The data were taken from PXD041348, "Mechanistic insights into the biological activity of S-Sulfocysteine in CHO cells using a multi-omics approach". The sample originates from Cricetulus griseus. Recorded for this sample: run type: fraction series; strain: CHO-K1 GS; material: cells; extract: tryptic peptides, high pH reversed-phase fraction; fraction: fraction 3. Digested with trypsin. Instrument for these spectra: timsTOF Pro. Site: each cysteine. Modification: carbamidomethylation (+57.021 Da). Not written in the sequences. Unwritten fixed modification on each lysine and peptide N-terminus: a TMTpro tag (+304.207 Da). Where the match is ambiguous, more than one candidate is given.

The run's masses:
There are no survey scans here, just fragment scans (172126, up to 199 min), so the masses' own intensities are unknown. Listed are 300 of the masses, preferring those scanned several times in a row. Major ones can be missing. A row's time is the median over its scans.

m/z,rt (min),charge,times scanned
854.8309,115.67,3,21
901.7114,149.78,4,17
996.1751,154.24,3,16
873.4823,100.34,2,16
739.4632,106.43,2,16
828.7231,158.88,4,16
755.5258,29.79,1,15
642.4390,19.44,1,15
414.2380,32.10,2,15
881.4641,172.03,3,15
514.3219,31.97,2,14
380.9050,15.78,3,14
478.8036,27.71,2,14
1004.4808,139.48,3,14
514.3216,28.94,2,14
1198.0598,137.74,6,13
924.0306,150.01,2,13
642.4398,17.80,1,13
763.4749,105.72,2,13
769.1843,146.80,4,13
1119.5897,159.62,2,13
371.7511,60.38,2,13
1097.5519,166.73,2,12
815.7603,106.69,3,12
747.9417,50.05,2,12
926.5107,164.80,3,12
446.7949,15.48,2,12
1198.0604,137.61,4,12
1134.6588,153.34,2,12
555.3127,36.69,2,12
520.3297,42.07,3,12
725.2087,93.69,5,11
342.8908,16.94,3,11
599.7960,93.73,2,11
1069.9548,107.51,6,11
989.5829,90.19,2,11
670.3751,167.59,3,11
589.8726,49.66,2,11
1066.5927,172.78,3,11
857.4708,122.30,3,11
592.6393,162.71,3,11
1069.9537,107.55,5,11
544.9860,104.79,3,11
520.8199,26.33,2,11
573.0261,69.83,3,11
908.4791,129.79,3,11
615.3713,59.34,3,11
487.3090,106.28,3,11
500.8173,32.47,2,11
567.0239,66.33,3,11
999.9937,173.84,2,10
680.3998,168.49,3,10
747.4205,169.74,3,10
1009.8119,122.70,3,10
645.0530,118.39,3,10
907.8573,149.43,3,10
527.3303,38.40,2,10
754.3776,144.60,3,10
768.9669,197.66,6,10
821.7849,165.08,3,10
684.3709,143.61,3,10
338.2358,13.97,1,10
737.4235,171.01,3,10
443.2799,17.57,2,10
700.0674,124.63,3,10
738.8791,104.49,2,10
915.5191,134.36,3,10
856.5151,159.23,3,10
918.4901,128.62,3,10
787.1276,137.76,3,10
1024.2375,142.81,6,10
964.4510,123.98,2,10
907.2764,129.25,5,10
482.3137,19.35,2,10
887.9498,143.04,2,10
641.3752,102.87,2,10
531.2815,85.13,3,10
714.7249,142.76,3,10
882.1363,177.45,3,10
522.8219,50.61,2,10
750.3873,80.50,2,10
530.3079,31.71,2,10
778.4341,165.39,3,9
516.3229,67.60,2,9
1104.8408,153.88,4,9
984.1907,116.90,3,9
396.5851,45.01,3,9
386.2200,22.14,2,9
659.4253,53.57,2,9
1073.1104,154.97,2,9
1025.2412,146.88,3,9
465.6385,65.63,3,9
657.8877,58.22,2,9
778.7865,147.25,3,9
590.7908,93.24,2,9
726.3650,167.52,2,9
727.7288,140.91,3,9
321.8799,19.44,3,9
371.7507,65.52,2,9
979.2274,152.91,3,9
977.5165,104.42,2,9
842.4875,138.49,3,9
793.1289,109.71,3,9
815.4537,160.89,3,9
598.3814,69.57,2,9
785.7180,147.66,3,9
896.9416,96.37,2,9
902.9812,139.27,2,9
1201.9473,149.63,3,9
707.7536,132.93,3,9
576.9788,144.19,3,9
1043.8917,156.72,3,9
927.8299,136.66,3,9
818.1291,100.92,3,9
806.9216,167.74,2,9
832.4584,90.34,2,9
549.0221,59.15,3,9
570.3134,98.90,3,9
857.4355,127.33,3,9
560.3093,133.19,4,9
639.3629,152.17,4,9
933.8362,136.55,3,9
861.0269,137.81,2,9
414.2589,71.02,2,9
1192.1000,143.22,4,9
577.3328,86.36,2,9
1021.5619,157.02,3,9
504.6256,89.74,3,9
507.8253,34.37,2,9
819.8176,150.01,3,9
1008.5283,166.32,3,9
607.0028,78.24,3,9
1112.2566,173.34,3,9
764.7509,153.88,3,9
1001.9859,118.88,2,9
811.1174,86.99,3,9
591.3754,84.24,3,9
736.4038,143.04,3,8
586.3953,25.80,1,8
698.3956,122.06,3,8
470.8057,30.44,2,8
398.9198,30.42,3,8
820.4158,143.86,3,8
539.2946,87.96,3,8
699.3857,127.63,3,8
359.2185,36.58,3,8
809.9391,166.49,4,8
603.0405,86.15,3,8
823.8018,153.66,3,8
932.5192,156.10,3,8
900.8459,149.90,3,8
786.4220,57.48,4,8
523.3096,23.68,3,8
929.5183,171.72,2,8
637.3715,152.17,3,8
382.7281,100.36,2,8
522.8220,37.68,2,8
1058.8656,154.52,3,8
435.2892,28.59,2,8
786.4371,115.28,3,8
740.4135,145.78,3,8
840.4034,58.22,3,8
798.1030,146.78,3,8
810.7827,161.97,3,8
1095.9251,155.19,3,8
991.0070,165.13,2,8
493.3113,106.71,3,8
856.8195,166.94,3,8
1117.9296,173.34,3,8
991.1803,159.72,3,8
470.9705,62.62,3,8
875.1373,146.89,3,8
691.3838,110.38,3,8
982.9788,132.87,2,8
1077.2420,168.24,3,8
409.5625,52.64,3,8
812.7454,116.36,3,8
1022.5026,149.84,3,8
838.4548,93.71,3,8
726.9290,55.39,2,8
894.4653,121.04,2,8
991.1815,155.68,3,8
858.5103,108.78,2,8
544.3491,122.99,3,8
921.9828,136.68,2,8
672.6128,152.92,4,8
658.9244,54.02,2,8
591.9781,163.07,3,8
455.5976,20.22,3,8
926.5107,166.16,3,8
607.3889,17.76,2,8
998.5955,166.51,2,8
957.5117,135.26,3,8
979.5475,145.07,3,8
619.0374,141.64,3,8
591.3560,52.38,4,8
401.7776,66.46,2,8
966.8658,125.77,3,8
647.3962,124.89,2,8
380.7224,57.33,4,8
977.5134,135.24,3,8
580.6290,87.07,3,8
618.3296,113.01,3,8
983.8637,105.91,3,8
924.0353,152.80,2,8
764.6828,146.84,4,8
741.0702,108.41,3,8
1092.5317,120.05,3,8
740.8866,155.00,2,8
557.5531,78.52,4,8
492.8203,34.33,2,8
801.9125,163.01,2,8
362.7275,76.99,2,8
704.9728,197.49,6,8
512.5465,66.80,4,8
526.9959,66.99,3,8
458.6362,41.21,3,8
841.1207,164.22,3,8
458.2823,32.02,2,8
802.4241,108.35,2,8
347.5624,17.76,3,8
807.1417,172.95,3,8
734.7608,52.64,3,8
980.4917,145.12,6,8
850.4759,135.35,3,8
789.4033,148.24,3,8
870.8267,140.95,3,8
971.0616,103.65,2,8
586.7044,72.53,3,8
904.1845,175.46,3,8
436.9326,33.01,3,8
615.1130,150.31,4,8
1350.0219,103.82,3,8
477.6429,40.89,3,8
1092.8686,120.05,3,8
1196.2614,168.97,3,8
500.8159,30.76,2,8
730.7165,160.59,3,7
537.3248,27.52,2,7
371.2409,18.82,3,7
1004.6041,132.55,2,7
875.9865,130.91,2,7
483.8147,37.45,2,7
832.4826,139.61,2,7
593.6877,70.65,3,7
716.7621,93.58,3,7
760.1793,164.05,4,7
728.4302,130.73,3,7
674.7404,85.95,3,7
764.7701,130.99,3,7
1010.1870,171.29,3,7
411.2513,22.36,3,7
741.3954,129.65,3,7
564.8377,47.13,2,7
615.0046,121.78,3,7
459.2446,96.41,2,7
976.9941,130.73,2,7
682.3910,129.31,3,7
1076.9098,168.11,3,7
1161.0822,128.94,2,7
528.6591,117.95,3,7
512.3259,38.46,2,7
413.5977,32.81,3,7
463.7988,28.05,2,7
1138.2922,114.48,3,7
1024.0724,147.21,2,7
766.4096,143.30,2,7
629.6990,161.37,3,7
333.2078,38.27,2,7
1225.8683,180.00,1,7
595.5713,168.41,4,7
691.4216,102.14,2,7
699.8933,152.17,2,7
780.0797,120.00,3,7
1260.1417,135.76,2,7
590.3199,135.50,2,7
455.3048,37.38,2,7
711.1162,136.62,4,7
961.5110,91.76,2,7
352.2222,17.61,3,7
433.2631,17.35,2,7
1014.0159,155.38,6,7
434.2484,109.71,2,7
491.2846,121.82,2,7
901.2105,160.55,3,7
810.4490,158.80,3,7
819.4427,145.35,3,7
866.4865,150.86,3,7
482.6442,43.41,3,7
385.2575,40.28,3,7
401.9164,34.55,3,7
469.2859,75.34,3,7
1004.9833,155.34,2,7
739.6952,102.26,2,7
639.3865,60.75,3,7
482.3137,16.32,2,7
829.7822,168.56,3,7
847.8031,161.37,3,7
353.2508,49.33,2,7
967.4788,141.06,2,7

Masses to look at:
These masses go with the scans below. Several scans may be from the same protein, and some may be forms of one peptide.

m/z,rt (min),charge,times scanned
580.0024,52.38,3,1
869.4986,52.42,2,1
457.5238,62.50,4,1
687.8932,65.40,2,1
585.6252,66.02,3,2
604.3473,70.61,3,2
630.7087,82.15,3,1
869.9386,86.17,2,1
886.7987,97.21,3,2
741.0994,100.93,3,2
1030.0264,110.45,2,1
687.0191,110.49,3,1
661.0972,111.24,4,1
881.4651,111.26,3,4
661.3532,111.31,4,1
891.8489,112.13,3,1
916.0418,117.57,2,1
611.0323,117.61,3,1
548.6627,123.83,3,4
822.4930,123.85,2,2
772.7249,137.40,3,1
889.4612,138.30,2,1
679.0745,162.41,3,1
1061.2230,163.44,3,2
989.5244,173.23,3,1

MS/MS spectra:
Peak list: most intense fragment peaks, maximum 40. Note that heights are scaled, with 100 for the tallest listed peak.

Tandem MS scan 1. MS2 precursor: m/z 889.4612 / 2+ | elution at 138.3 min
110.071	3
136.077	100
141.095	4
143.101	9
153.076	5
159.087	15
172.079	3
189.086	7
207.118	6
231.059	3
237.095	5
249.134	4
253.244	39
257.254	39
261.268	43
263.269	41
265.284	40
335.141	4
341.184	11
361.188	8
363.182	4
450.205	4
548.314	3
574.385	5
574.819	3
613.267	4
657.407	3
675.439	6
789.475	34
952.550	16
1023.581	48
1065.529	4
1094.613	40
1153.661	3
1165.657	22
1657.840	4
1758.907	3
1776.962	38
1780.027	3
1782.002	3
Marked peaks:
450.205	y4
613.267	y5 +Y
574.385	b3 +VGL
675.439	b4 +T
789.475	b5 +N
952.550	b6 +Y
1023.581	b7 +A
1094.613	b8 +A
1165.657	b9 +A
136.077	imm(Y)
Peptide: VGLTNYAAAYCTGL
Conf.: very high
Lower-ranked matches: n/a

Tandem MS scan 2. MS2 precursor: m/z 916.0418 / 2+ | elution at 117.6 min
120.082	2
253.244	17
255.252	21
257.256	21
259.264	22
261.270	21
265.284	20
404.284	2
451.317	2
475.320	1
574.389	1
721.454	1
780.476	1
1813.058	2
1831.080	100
Marked peaks:
451.317	y1 +K
780.476	y4 +SEI
404.284	b1 +V
475.320	b2 +A
574.389	b3 +V
721.454	b4 +F
1831.080	precursor
120.082	imm(F)
Peptide: VAVFTGTASEIK
Conf.: high
Lower-ranked matches: n/a

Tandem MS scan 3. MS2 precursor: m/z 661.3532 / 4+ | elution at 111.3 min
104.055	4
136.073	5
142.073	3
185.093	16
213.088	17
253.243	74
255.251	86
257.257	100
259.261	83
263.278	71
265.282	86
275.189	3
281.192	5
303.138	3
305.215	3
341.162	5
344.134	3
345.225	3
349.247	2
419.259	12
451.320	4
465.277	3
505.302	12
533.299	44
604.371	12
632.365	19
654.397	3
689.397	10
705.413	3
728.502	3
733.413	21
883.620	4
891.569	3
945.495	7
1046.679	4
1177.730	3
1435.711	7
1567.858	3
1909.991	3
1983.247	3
Marked peaks:
451.320	y1 +K
883.620	y2 +K
1046.679	y3 +Y
1177.730	y4 +M
1909.991	y10
419.259	b1 +N
533.299	b2 +N
632.365	b3 +V
733.413	b4 +T
945.495	b6 +PD
505.302	a2
604.371	a3
104.055	imm(M)
136.073	imm(Y)
305.215	whole tag
Peptide: NNVTPDMMEEMYKK
Conf.: very high
Lower-ranked matches: n/a

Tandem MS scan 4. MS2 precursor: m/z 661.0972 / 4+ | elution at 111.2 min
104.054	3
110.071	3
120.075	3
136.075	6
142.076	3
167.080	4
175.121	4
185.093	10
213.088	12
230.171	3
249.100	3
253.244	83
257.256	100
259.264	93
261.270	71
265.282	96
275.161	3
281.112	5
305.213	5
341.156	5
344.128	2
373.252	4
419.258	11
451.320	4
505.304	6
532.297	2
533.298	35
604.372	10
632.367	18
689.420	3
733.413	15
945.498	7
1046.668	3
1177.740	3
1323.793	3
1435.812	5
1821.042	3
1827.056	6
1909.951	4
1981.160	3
Marked peaks: none made
Peptide: no peptide assigned

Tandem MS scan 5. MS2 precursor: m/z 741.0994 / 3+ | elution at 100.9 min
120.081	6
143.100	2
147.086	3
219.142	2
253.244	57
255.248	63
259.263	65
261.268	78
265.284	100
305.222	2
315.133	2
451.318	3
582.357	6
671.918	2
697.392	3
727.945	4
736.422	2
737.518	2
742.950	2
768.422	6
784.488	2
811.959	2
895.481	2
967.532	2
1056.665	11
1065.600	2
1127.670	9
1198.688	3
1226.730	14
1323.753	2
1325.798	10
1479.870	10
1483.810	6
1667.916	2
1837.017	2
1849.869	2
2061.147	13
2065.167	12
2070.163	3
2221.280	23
Marked peaks:
451.318	y1 +K
582.357	y2 +M
697.392	y3 +D
768.422	y4 +A
737.518	b1 +K
1127.670	b5
1226.730	b6 +V
1325.798	b7 +V
811.959	b10-NH3^2
2221.280	precursor
120.081	imm(F)
Peptide: KFGDAVVQADMK
Conf.: high
Lower-ranked matches: n/a

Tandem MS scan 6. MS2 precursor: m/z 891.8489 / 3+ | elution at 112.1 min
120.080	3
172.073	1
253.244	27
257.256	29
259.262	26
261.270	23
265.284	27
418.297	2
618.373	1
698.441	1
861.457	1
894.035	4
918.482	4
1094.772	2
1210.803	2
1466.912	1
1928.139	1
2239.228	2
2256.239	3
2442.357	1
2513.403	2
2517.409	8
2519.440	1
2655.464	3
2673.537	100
Marked peaks:
1210.803	y5
698.441	y8^2 +GGA
1466.912	y9 +A
2256.239	y17
418.297	b1 +I
618.373	b3 +AE
861.457	b5 +EN
918.482	b6 +G
2239.228	y17-NH3
2673.537	precursor
120.080	imm(F)
Peptide: IAEENGAAFAGGADLVKK
Conf.: high
Lower-ranked matches: n/a

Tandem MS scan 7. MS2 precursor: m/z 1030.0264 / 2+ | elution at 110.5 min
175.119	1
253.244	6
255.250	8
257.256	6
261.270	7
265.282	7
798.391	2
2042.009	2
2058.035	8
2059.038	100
Marked peaks:
175.119	y1 +R
798.391	b4
2059.038	precursor
Peptide: SYQDPSNAQFLESIR
Conf.: low
Lower-ranked matches: n/a

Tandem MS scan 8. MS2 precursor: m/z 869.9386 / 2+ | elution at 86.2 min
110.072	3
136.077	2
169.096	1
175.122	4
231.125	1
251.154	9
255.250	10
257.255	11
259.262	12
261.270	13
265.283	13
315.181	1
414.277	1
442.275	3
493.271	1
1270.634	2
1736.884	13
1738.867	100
Marked peaks:
175.122	y1 +R
442.275	b1 +H
493.271	b6^2
1270.634	b9 +VAD
414.277	a1
1738.867	precursor
110.072	imm(H)
136.077	imm(Y)
Peptide: HIMGQNVADYMR
Conf.: high
Lower-ranked matches: n/a

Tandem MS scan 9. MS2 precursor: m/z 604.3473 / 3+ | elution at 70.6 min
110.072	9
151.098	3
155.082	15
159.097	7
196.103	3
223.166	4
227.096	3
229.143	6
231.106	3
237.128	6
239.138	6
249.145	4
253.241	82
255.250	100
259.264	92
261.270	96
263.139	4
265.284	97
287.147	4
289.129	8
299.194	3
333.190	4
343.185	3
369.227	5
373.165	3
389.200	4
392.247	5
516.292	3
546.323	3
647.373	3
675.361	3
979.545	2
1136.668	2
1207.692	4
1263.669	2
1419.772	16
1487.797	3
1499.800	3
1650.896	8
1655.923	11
Marked peaks:
263.139	y2 +PF
516.292	y4 +PR
1136.668	y7 +TSK
1419.772	y10 +PGE
392.247	b1 +S
546.323	b3 +PG
675.361	b4 +E
Peptide: SPGETSKPRPF
Conf.: moderate
Lower-ranked matches: n/a

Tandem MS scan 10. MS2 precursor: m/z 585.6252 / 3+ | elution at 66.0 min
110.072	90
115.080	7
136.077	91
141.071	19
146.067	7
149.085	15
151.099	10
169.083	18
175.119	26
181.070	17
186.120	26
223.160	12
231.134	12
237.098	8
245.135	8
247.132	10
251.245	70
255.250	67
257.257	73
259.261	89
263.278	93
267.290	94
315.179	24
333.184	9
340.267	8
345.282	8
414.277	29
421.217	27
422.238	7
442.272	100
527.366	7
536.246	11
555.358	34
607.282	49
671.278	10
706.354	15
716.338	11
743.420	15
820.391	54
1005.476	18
Marked peaks:
175.119	y1 +R
671.278	y5
442.272	b1 +H
555.358	b2 +I
743.420	b4 +MG
421.217	y3-CH4SO
536.246	y4-CH4SO
607.282	y5-CH4SO
706.354	y6-CH4SO
820.391	y7-CH4SO
1005.476	y9-CH4SO
414.277	a1
527.366	a2
110.072	imm(H)
136.077	imm(Y)
Peptide: HIMGQNVADYM[Oxidation]R
Conf.: high
Lower-ranked matches: n/a

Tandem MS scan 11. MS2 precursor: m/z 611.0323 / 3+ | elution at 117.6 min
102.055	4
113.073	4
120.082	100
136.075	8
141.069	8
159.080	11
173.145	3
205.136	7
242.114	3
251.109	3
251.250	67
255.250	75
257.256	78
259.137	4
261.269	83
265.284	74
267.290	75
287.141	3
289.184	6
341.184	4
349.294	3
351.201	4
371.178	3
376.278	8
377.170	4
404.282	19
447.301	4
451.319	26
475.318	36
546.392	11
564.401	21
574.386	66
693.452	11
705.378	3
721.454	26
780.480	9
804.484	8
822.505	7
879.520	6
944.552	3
Same neutral mass as scan 2, at another charge and at about the same time. The peaks in common include that scan's b1, b2, b3, b4, y1 and y4.
Marked peaks:
451.319	y1 +K
564.401	y2 +I
693.452	y3 +E
780.480	y4 +S
404.282	b1 +V
475.318	b2 +A
574.386	b3 +V
721.454	b4 +F
822.505	b5 +T
879.520	b6 +G
804.484	b5-H2O
546.392	a3
102.055	imm(E)
120.082	imm(F)
Peptide: VAVFTGTASEIK
Conf.: very high
Lower-ranked matches: n/a

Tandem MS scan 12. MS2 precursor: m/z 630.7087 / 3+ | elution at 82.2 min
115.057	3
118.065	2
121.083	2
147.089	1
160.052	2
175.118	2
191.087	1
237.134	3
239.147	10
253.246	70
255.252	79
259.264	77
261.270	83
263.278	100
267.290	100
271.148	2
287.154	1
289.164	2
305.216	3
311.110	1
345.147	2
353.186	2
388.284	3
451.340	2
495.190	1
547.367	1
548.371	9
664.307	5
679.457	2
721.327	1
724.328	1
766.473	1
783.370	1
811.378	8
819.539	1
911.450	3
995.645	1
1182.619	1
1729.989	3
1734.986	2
Marked peaks:
548.371	y2 +PK
664.307	b3 +DED
811.378	b4 +F
305.216	whole tag
Peptide: DEDFVKPK
Conf.: high
Lower-ranked matches: n/a

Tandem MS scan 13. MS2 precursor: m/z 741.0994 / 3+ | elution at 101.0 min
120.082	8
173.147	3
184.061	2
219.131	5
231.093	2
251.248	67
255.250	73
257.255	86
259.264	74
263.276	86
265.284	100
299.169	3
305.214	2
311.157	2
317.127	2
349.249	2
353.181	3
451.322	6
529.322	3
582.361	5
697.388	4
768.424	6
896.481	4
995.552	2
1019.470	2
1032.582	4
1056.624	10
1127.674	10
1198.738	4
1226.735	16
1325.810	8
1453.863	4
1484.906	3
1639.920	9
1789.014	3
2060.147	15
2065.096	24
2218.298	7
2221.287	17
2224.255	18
The same precursor as scan 5 and at about the same time. Recurring here: scan 5's b5, b6, b7, y1, y2, y3 and y4.
Marked peaks:
451.322	y1 +K
582.361	y2 +M
697.388	y3 +D
768.424	y4 +A
896.481	y5 +Q
995.552	y6 +V
1056.624	b4
1127.674	b5 +A
1226.735	b6 +V
1325.810	b7 +V
1453.863	b8 +Q
1639.920	b10 +AD
1198.738	a6
2221.287	precursor
120.082	imm(F)
305.214	whole tag
Peptide: KFGDAVVQADMK
Conf.: high
Lower-ranked matches: n/a

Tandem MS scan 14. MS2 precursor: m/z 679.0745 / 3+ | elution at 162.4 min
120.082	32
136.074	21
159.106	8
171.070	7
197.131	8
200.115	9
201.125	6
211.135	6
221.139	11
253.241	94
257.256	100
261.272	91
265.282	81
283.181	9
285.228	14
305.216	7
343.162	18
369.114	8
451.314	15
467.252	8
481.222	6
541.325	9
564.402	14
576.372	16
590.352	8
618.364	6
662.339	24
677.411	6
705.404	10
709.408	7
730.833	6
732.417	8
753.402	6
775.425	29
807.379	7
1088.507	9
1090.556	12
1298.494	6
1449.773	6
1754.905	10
Marked peaks:
451.314	y1 +K
564.402	y2 +L
662.339	b5
775.425	b6 +L
305.216	whole tag
Peptide: GGGGELANEVLAVLK
Conf.: high
Lower-ranked matches: n/a

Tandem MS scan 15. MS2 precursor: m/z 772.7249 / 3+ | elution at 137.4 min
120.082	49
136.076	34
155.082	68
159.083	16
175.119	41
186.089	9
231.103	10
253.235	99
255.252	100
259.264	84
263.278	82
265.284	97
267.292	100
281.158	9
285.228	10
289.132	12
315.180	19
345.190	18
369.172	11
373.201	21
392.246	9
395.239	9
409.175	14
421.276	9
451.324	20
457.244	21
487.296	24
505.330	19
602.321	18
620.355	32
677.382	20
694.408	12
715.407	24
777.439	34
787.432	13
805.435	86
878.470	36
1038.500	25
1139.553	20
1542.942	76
Marked peaks:
175.119	y1 +R
487.296	y5
602.321	y6 +D
715.407	y7 +L
878.470	y8 +Y
1038.500	y9 +C
1139.553	y10 +T
392.246	b1 +S
505.330	b2 +I
620.355	b3 +D
677.382	b4 +G
805.435	b5 +Q
787.432	b5-H2O
777.439	a5
120.082	imm(F)
136.076	imm(Y)
Peptide: SIDGQPGAFTCYLDAGLAR
Conf.: very high
Lower-ranked matches: n/a

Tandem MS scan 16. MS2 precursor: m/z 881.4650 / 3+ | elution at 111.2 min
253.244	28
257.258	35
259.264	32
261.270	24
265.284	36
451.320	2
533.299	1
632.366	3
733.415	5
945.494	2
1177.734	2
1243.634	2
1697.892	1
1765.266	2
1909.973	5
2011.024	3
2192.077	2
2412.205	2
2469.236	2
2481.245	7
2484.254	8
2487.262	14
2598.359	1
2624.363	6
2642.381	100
Same neutral mass as scan 3, at another charge and at about the same time. Recurring here: that scan's b2, b3, b4, b6, y1, y4 and y10.
Marked peaks:
451.320	y1 +K
1177.734	y4 +MYK
1697.892	y8
1909.973	y10 +PD
2011.024	y11 +T
533.299	b2 +NN
632.366	b3 +V
733.415	b4 +T
945.494	b6 +PD
2192.077	b13
2642.381	precursor
Peptide: NNVTPDMMEEMYKK
Conf.: high
Lower-ranked matches: n/a

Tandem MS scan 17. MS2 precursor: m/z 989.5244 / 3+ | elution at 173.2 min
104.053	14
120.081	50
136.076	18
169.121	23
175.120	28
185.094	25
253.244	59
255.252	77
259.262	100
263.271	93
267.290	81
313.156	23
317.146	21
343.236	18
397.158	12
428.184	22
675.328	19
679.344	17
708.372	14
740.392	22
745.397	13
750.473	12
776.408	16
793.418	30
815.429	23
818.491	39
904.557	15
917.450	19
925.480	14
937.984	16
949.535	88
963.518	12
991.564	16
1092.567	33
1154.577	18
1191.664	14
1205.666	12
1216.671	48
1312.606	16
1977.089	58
Marked peaks:
175.120	y1 +R
793.418	y6
963.518	y8 +AV
1092.567	y9 +E
1205.666	y10 +L
818.491	b5
949.535	b6 +M
104.053	imm(M)
136.076	imm(Y)
Peptide: IATLDMPSDQISANLEAVINEVYR
Conf.: high
Lower-ranked matches: n/a

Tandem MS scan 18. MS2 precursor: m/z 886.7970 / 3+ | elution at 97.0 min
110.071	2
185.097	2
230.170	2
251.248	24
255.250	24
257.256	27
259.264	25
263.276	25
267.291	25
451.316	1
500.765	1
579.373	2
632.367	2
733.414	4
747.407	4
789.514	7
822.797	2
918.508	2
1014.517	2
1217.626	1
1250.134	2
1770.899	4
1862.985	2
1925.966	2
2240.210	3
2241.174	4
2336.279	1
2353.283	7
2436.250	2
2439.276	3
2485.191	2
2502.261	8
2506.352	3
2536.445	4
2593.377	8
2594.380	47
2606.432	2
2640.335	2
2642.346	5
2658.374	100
Marked peaks:
451.316	y1 +K
1925.966	y10
632.367	b3 +NNV
733.414	b4 +T
2658.374	precursor
Peptide: NNVTPDMMEEM[Oxidation]YKK
Conf.: very low
Lower-ranked matches: NNVTPDM[Oxidation]MEEMYKK (very low); NNVTPDMM[Oxidation]EEMYKK (very low)
The doubt is over which residue is modified.

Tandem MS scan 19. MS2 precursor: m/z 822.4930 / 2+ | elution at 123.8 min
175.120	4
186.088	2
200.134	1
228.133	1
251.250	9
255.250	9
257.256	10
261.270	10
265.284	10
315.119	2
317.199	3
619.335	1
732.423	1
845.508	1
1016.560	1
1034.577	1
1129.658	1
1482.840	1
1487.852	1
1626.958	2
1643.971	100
Marked peaks:
175.120	y1 +R
619.335	b3 +EAN
732.423	b4 +L
845.508	b5 +L
1129.658	b8 +NAV
Peptide: EANLLNAVIVQR
Conf.: high
Lower-ranked matches: n/a

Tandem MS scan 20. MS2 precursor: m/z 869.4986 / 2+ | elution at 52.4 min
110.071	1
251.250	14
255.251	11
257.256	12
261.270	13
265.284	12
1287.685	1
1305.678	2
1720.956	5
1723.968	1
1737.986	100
Marked peaks:
1287.685	b8
1737.986	precursor
110.071	imm(H)
Peptide: EFNAEVHRK
Conf.: low
Lower-ranked matches: n/a

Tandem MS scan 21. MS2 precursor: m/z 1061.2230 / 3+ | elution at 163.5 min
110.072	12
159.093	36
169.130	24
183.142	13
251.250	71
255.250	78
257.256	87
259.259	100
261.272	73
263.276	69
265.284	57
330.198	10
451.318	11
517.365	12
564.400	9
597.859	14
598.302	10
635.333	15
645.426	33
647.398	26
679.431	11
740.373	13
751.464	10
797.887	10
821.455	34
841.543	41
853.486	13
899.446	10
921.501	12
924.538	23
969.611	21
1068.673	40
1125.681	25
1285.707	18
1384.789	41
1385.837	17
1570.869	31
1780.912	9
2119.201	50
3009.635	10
Marked peaks:
451.318	y1 +K
564.400	y2 +L
679.431	y3 +D
853.486	y5 +SS
924.538	y6 +A
635.333	y9^2 +ANC
899.446	y14^2
517.365	b2 +VL
645.426	b3 +Q
841.543	b5 +PV
969.611	b6 +Q
1068.673	b7 +V
1125.681	b8 +G
1285.707	b9 +C
1384.789	b10 +V
1570.869	b11 +W
797.887	y13-NH3^2
159.093	imm(W)
Peptide: VLQPVQVGCVWAAEAANCASSDLK
Conf.: very high
Lower-ranked matches: n/a

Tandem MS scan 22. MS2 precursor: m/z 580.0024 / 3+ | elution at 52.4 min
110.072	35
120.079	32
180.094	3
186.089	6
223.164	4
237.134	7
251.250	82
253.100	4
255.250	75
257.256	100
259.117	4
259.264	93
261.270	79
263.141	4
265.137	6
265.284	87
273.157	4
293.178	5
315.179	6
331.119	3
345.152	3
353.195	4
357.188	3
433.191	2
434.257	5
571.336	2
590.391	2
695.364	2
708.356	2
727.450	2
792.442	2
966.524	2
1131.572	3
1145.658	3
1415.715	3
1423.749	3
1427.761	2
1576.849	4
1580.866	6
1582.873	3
Marked peaks:
434.257	b1 +E
695.364	b3 +FN
1131.572	b7
590.391	y2-NH3
727.450	y3-NH3
110.072	imm(H)
120.079	imm(F)
Peptide: EFNAEVHRK
Conf.: high
Lower-ranked matches: n/a

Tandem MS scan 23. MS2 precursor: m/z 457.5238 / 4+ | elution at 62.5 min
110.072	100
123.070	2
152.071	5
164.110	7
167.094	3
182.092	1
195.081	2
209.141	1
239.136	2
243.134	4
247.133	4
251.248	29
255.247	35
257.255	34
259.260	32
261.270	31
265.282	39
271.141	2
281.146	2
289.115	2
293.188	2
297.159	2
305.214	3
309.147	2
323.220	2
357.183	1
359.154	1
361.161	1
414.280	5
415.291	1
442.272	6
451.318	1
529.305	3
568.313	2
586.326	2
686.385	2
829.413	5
Marked peaks:
451.318	y1 +K
442.272	b1 +H
529.305	b2 +S
586.326	b3 +G
829.413	b5 +QD
568.313	b3-H2O
414.280	a1
110.072	imm(H)
305.214	whole tag
Peptide: HSGQDVHVVLK
Conf.: very high
Lower-ranked matches: n/a

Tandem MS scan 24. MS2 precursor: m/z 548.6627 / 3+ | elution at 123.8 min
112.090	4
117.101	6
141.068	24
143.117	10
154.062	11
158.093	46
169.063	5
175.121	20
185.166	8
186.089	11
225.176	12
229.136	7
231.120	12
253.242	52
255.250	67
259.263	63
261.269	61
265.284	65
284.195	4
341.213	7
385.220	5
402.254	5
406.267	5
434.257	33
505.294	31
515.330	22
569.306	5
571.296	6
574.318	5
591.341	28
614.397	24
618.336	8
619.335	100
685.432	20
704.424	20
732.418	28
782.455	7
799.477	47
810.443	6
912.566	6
The same neutral mass as scan 19, at another charge and at about the same time. Shared peaks include scan 19's b3, b4 and y1.
Marked peaks:
175.121	y1 +R
515.330	y4 +IVQ
614.397	y5 +V
685.432	y6 +A
799.477	y7 +N
912.566	y8 +L
434.257	b1 +E
505.294	b2 +A
619.335	b3 +N
732.418	b4 +L
158.093	y1-NH3
385.220	y3-NH3
782.455	y7-NH3
406.267	a1
591.341	a3
704.424	a4
186.089	int(AN)
284.195	int(AVI)
Peptide: EANLLNAVIVQR
Conf.: very high
Lower-ranked matches: n/a

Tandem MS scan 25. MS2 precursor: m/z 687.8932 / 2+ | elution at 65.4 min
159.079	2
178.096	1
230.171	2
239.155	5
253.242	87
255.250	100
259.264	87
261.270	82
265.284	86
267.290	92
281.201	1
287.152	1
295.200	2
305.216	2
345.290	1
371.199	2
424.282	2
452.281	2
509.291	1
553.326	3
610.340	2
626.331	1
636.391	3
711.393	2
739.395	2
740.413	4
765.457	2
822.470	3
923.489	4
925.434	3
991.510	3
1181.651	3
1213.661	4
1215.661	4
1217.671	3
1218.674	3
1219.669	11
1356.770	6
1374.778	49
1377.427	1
Marked peaks:
636.391	y3 +GQK
765.457	y4 +E
822.470	y5 +G
452.281	b1 +F
553.326	b2 +T
610.340	b3 +G
739.395	b4 +E
424.282	a1
711.393	a4
1374.778	precursor
305.216	whole tag
Peptide: FTGEGQK
Conf.: low
Lower-ranked matches: n/a

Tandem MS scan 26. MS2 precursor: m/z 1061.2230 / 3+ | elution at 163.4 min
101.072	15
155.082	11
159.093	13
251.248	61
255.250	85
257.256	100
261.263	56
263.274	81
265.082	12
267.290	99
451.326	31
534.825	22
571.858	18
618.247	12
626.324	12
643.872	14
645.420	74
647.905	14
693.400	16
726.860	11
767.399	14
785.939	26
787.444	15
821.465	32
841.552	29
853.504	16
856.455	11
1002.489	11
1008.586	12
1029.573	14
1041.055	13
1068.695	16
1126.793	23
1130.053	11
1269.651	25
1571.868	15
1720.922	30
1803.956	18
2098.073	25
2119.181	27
Same precursor as scan 21 and at about the same time. Recurring here: that scan's b3, b5, b7, y1 and y5.
Marked peaks:
451.326	y1 +K
853.504	y5
1269.651	y9
645.420	b3 +VLQ
841.552	b5 +PV
1068.695	b7 +QV
2098.073	b17
626.324	y9-H2O^2
726.860	y11-NH3^2
101.072	imm(Q)
159.093	imm(W)
Peptide: VLQPVQVGCVWAAEAANCASSDLK
Conf.: high
Lower-ranked matches: n/a

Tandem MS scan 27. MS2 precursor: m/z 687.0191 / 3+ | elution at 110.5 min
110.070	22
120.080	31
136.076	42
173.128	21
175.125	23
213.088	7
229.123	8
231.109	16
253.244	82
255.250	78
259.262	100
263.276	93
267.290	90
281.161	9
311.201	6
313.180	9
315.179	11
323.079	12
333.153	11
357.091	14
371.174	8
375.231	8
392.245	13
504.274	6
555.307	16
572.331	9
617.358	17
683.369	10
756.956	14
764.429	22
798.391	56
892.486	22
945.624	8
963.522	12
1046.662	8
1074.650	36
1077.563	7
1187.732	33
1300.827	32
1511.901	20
Marked peaks:
375.231	y3 +SIR
504.274	y4 +E
617.358	y5 +L
764.429	y6 +F
892.486	y7 +Q
963.522	y8 +A
1077.563	y9 +N
392.245	b1 +S
555.307	b2 +Y
683.369	b3 +Q
798.391	b4 +D
120.080	imm(F)
136.076	imm(Y)
Peptide: SYQDPSNAQFLESIR
Conf.: very high
Lower-ranked matches: n/a

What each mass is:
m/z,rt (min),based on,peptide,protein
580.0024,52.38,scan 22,EFNAEVHRK,Rpl5
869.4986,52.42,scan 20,EFNAEVHRK (uncertain),"Rpl5, if the peptide is right"
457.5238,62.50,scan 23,HSGQDVHVVLK,Nsfl1c
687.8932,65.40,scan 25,FTGEGQK (only a guess),"Nsfl1c, if the peptide is right"
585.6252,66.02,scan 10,HIMGQNVADYM[Oxidation]R,Rpl5
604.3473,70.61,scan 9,SPGETSKPRPF (uncertain),"Nsfl1c, if the peptide is right"
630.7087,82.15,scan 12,DEDFVKPK,Nsfl1c
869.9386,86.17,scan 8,HIMGQNVADYMR,Rpl5
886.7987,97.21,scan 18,NNVTPDMMEEM[Oxidation]YKK (only a guess),"Rpl5, if the peptide is right"
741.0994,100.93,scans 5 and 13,KFGDAVVQADMK,Heat shock 70 kDa protein 1A isoform X2 (A0A9J7J6Y2)
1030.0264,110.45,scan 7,SYQDPSNAQFLESIR (uncertain),"Nsfl1c, if the peptide is right"
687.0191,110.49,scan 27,SYQDPSNAQFLESIR,Nsfl1c
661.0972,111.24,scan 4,unknown,-
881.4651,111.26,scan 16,NNVTPDMMEEMYKK,Rpl5
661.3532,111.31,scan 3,NNVTPDMMEEMYKK,Rpl5
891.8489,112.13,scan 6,IAEENGAAFAGGADLVKK,Large ribosomal subunit protein uL1m (A0A8C2LHC9)
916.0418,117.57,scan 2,VAVFTGTASEIK,Large ribosomal subunit protein uL1m (A0A8C2LHC9)
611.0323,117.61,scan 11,VAVFTGTASEIK,Large ribosomal subunit protein uL1m (A0A8C2LHC9)
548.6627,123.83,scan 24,EANLLNAVIVQR,Nsfl1c
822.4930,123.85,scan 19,EANLLNAVIVQR,Nsfl1c
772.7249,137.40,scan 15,SIDGQPGAFTCYLDAGLAR,Rpl5
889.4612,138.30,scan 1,VGLTNYAAAYCTGL,Rpl5
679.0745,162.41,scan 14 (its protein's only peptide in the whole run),GGGGELANEVLAVLK,Pkn3 (rests on one peptide)
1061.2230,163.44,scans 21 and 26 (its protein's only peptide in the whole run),VLQPVQVGCVWAAEAANCASSDLK,Chaf1a (rests on one peptide)
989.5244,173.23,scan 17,IATLDMPSDQISANLEAVINEVYR,Large ribosomal subunit protein uL1m (A0A8C2LHC9)

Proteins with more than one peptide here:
- Scans 1, 3, 8, 10, 15, 16 and 22: 5 peptides of Large ribosomal subunit protein uL18 (Rpl5, A0A3L7HAC5). These scans cover residues 90-103, 134-152, 189-209 and 229-242 of its 297 residues. Scans 18 and 20 may belong here too.
- Scans 2, 6, 11 and 17: 3 peptides of Large ribosomal subunit protein uL1m (A0A8C2LHC9). These scans cover residues 162-191 and 262-285 of its 326 residues.
- Scans 12, 19, 23, 24 and 27: 4 peptides of NSFL1 cofactor p47 (Nsfl1c, G3H6Y6). These scans cover residues 177-187, 202-216, 242-249 and 359-370 of its 372 residues. Scans 7, 9 and 25 may belong here too.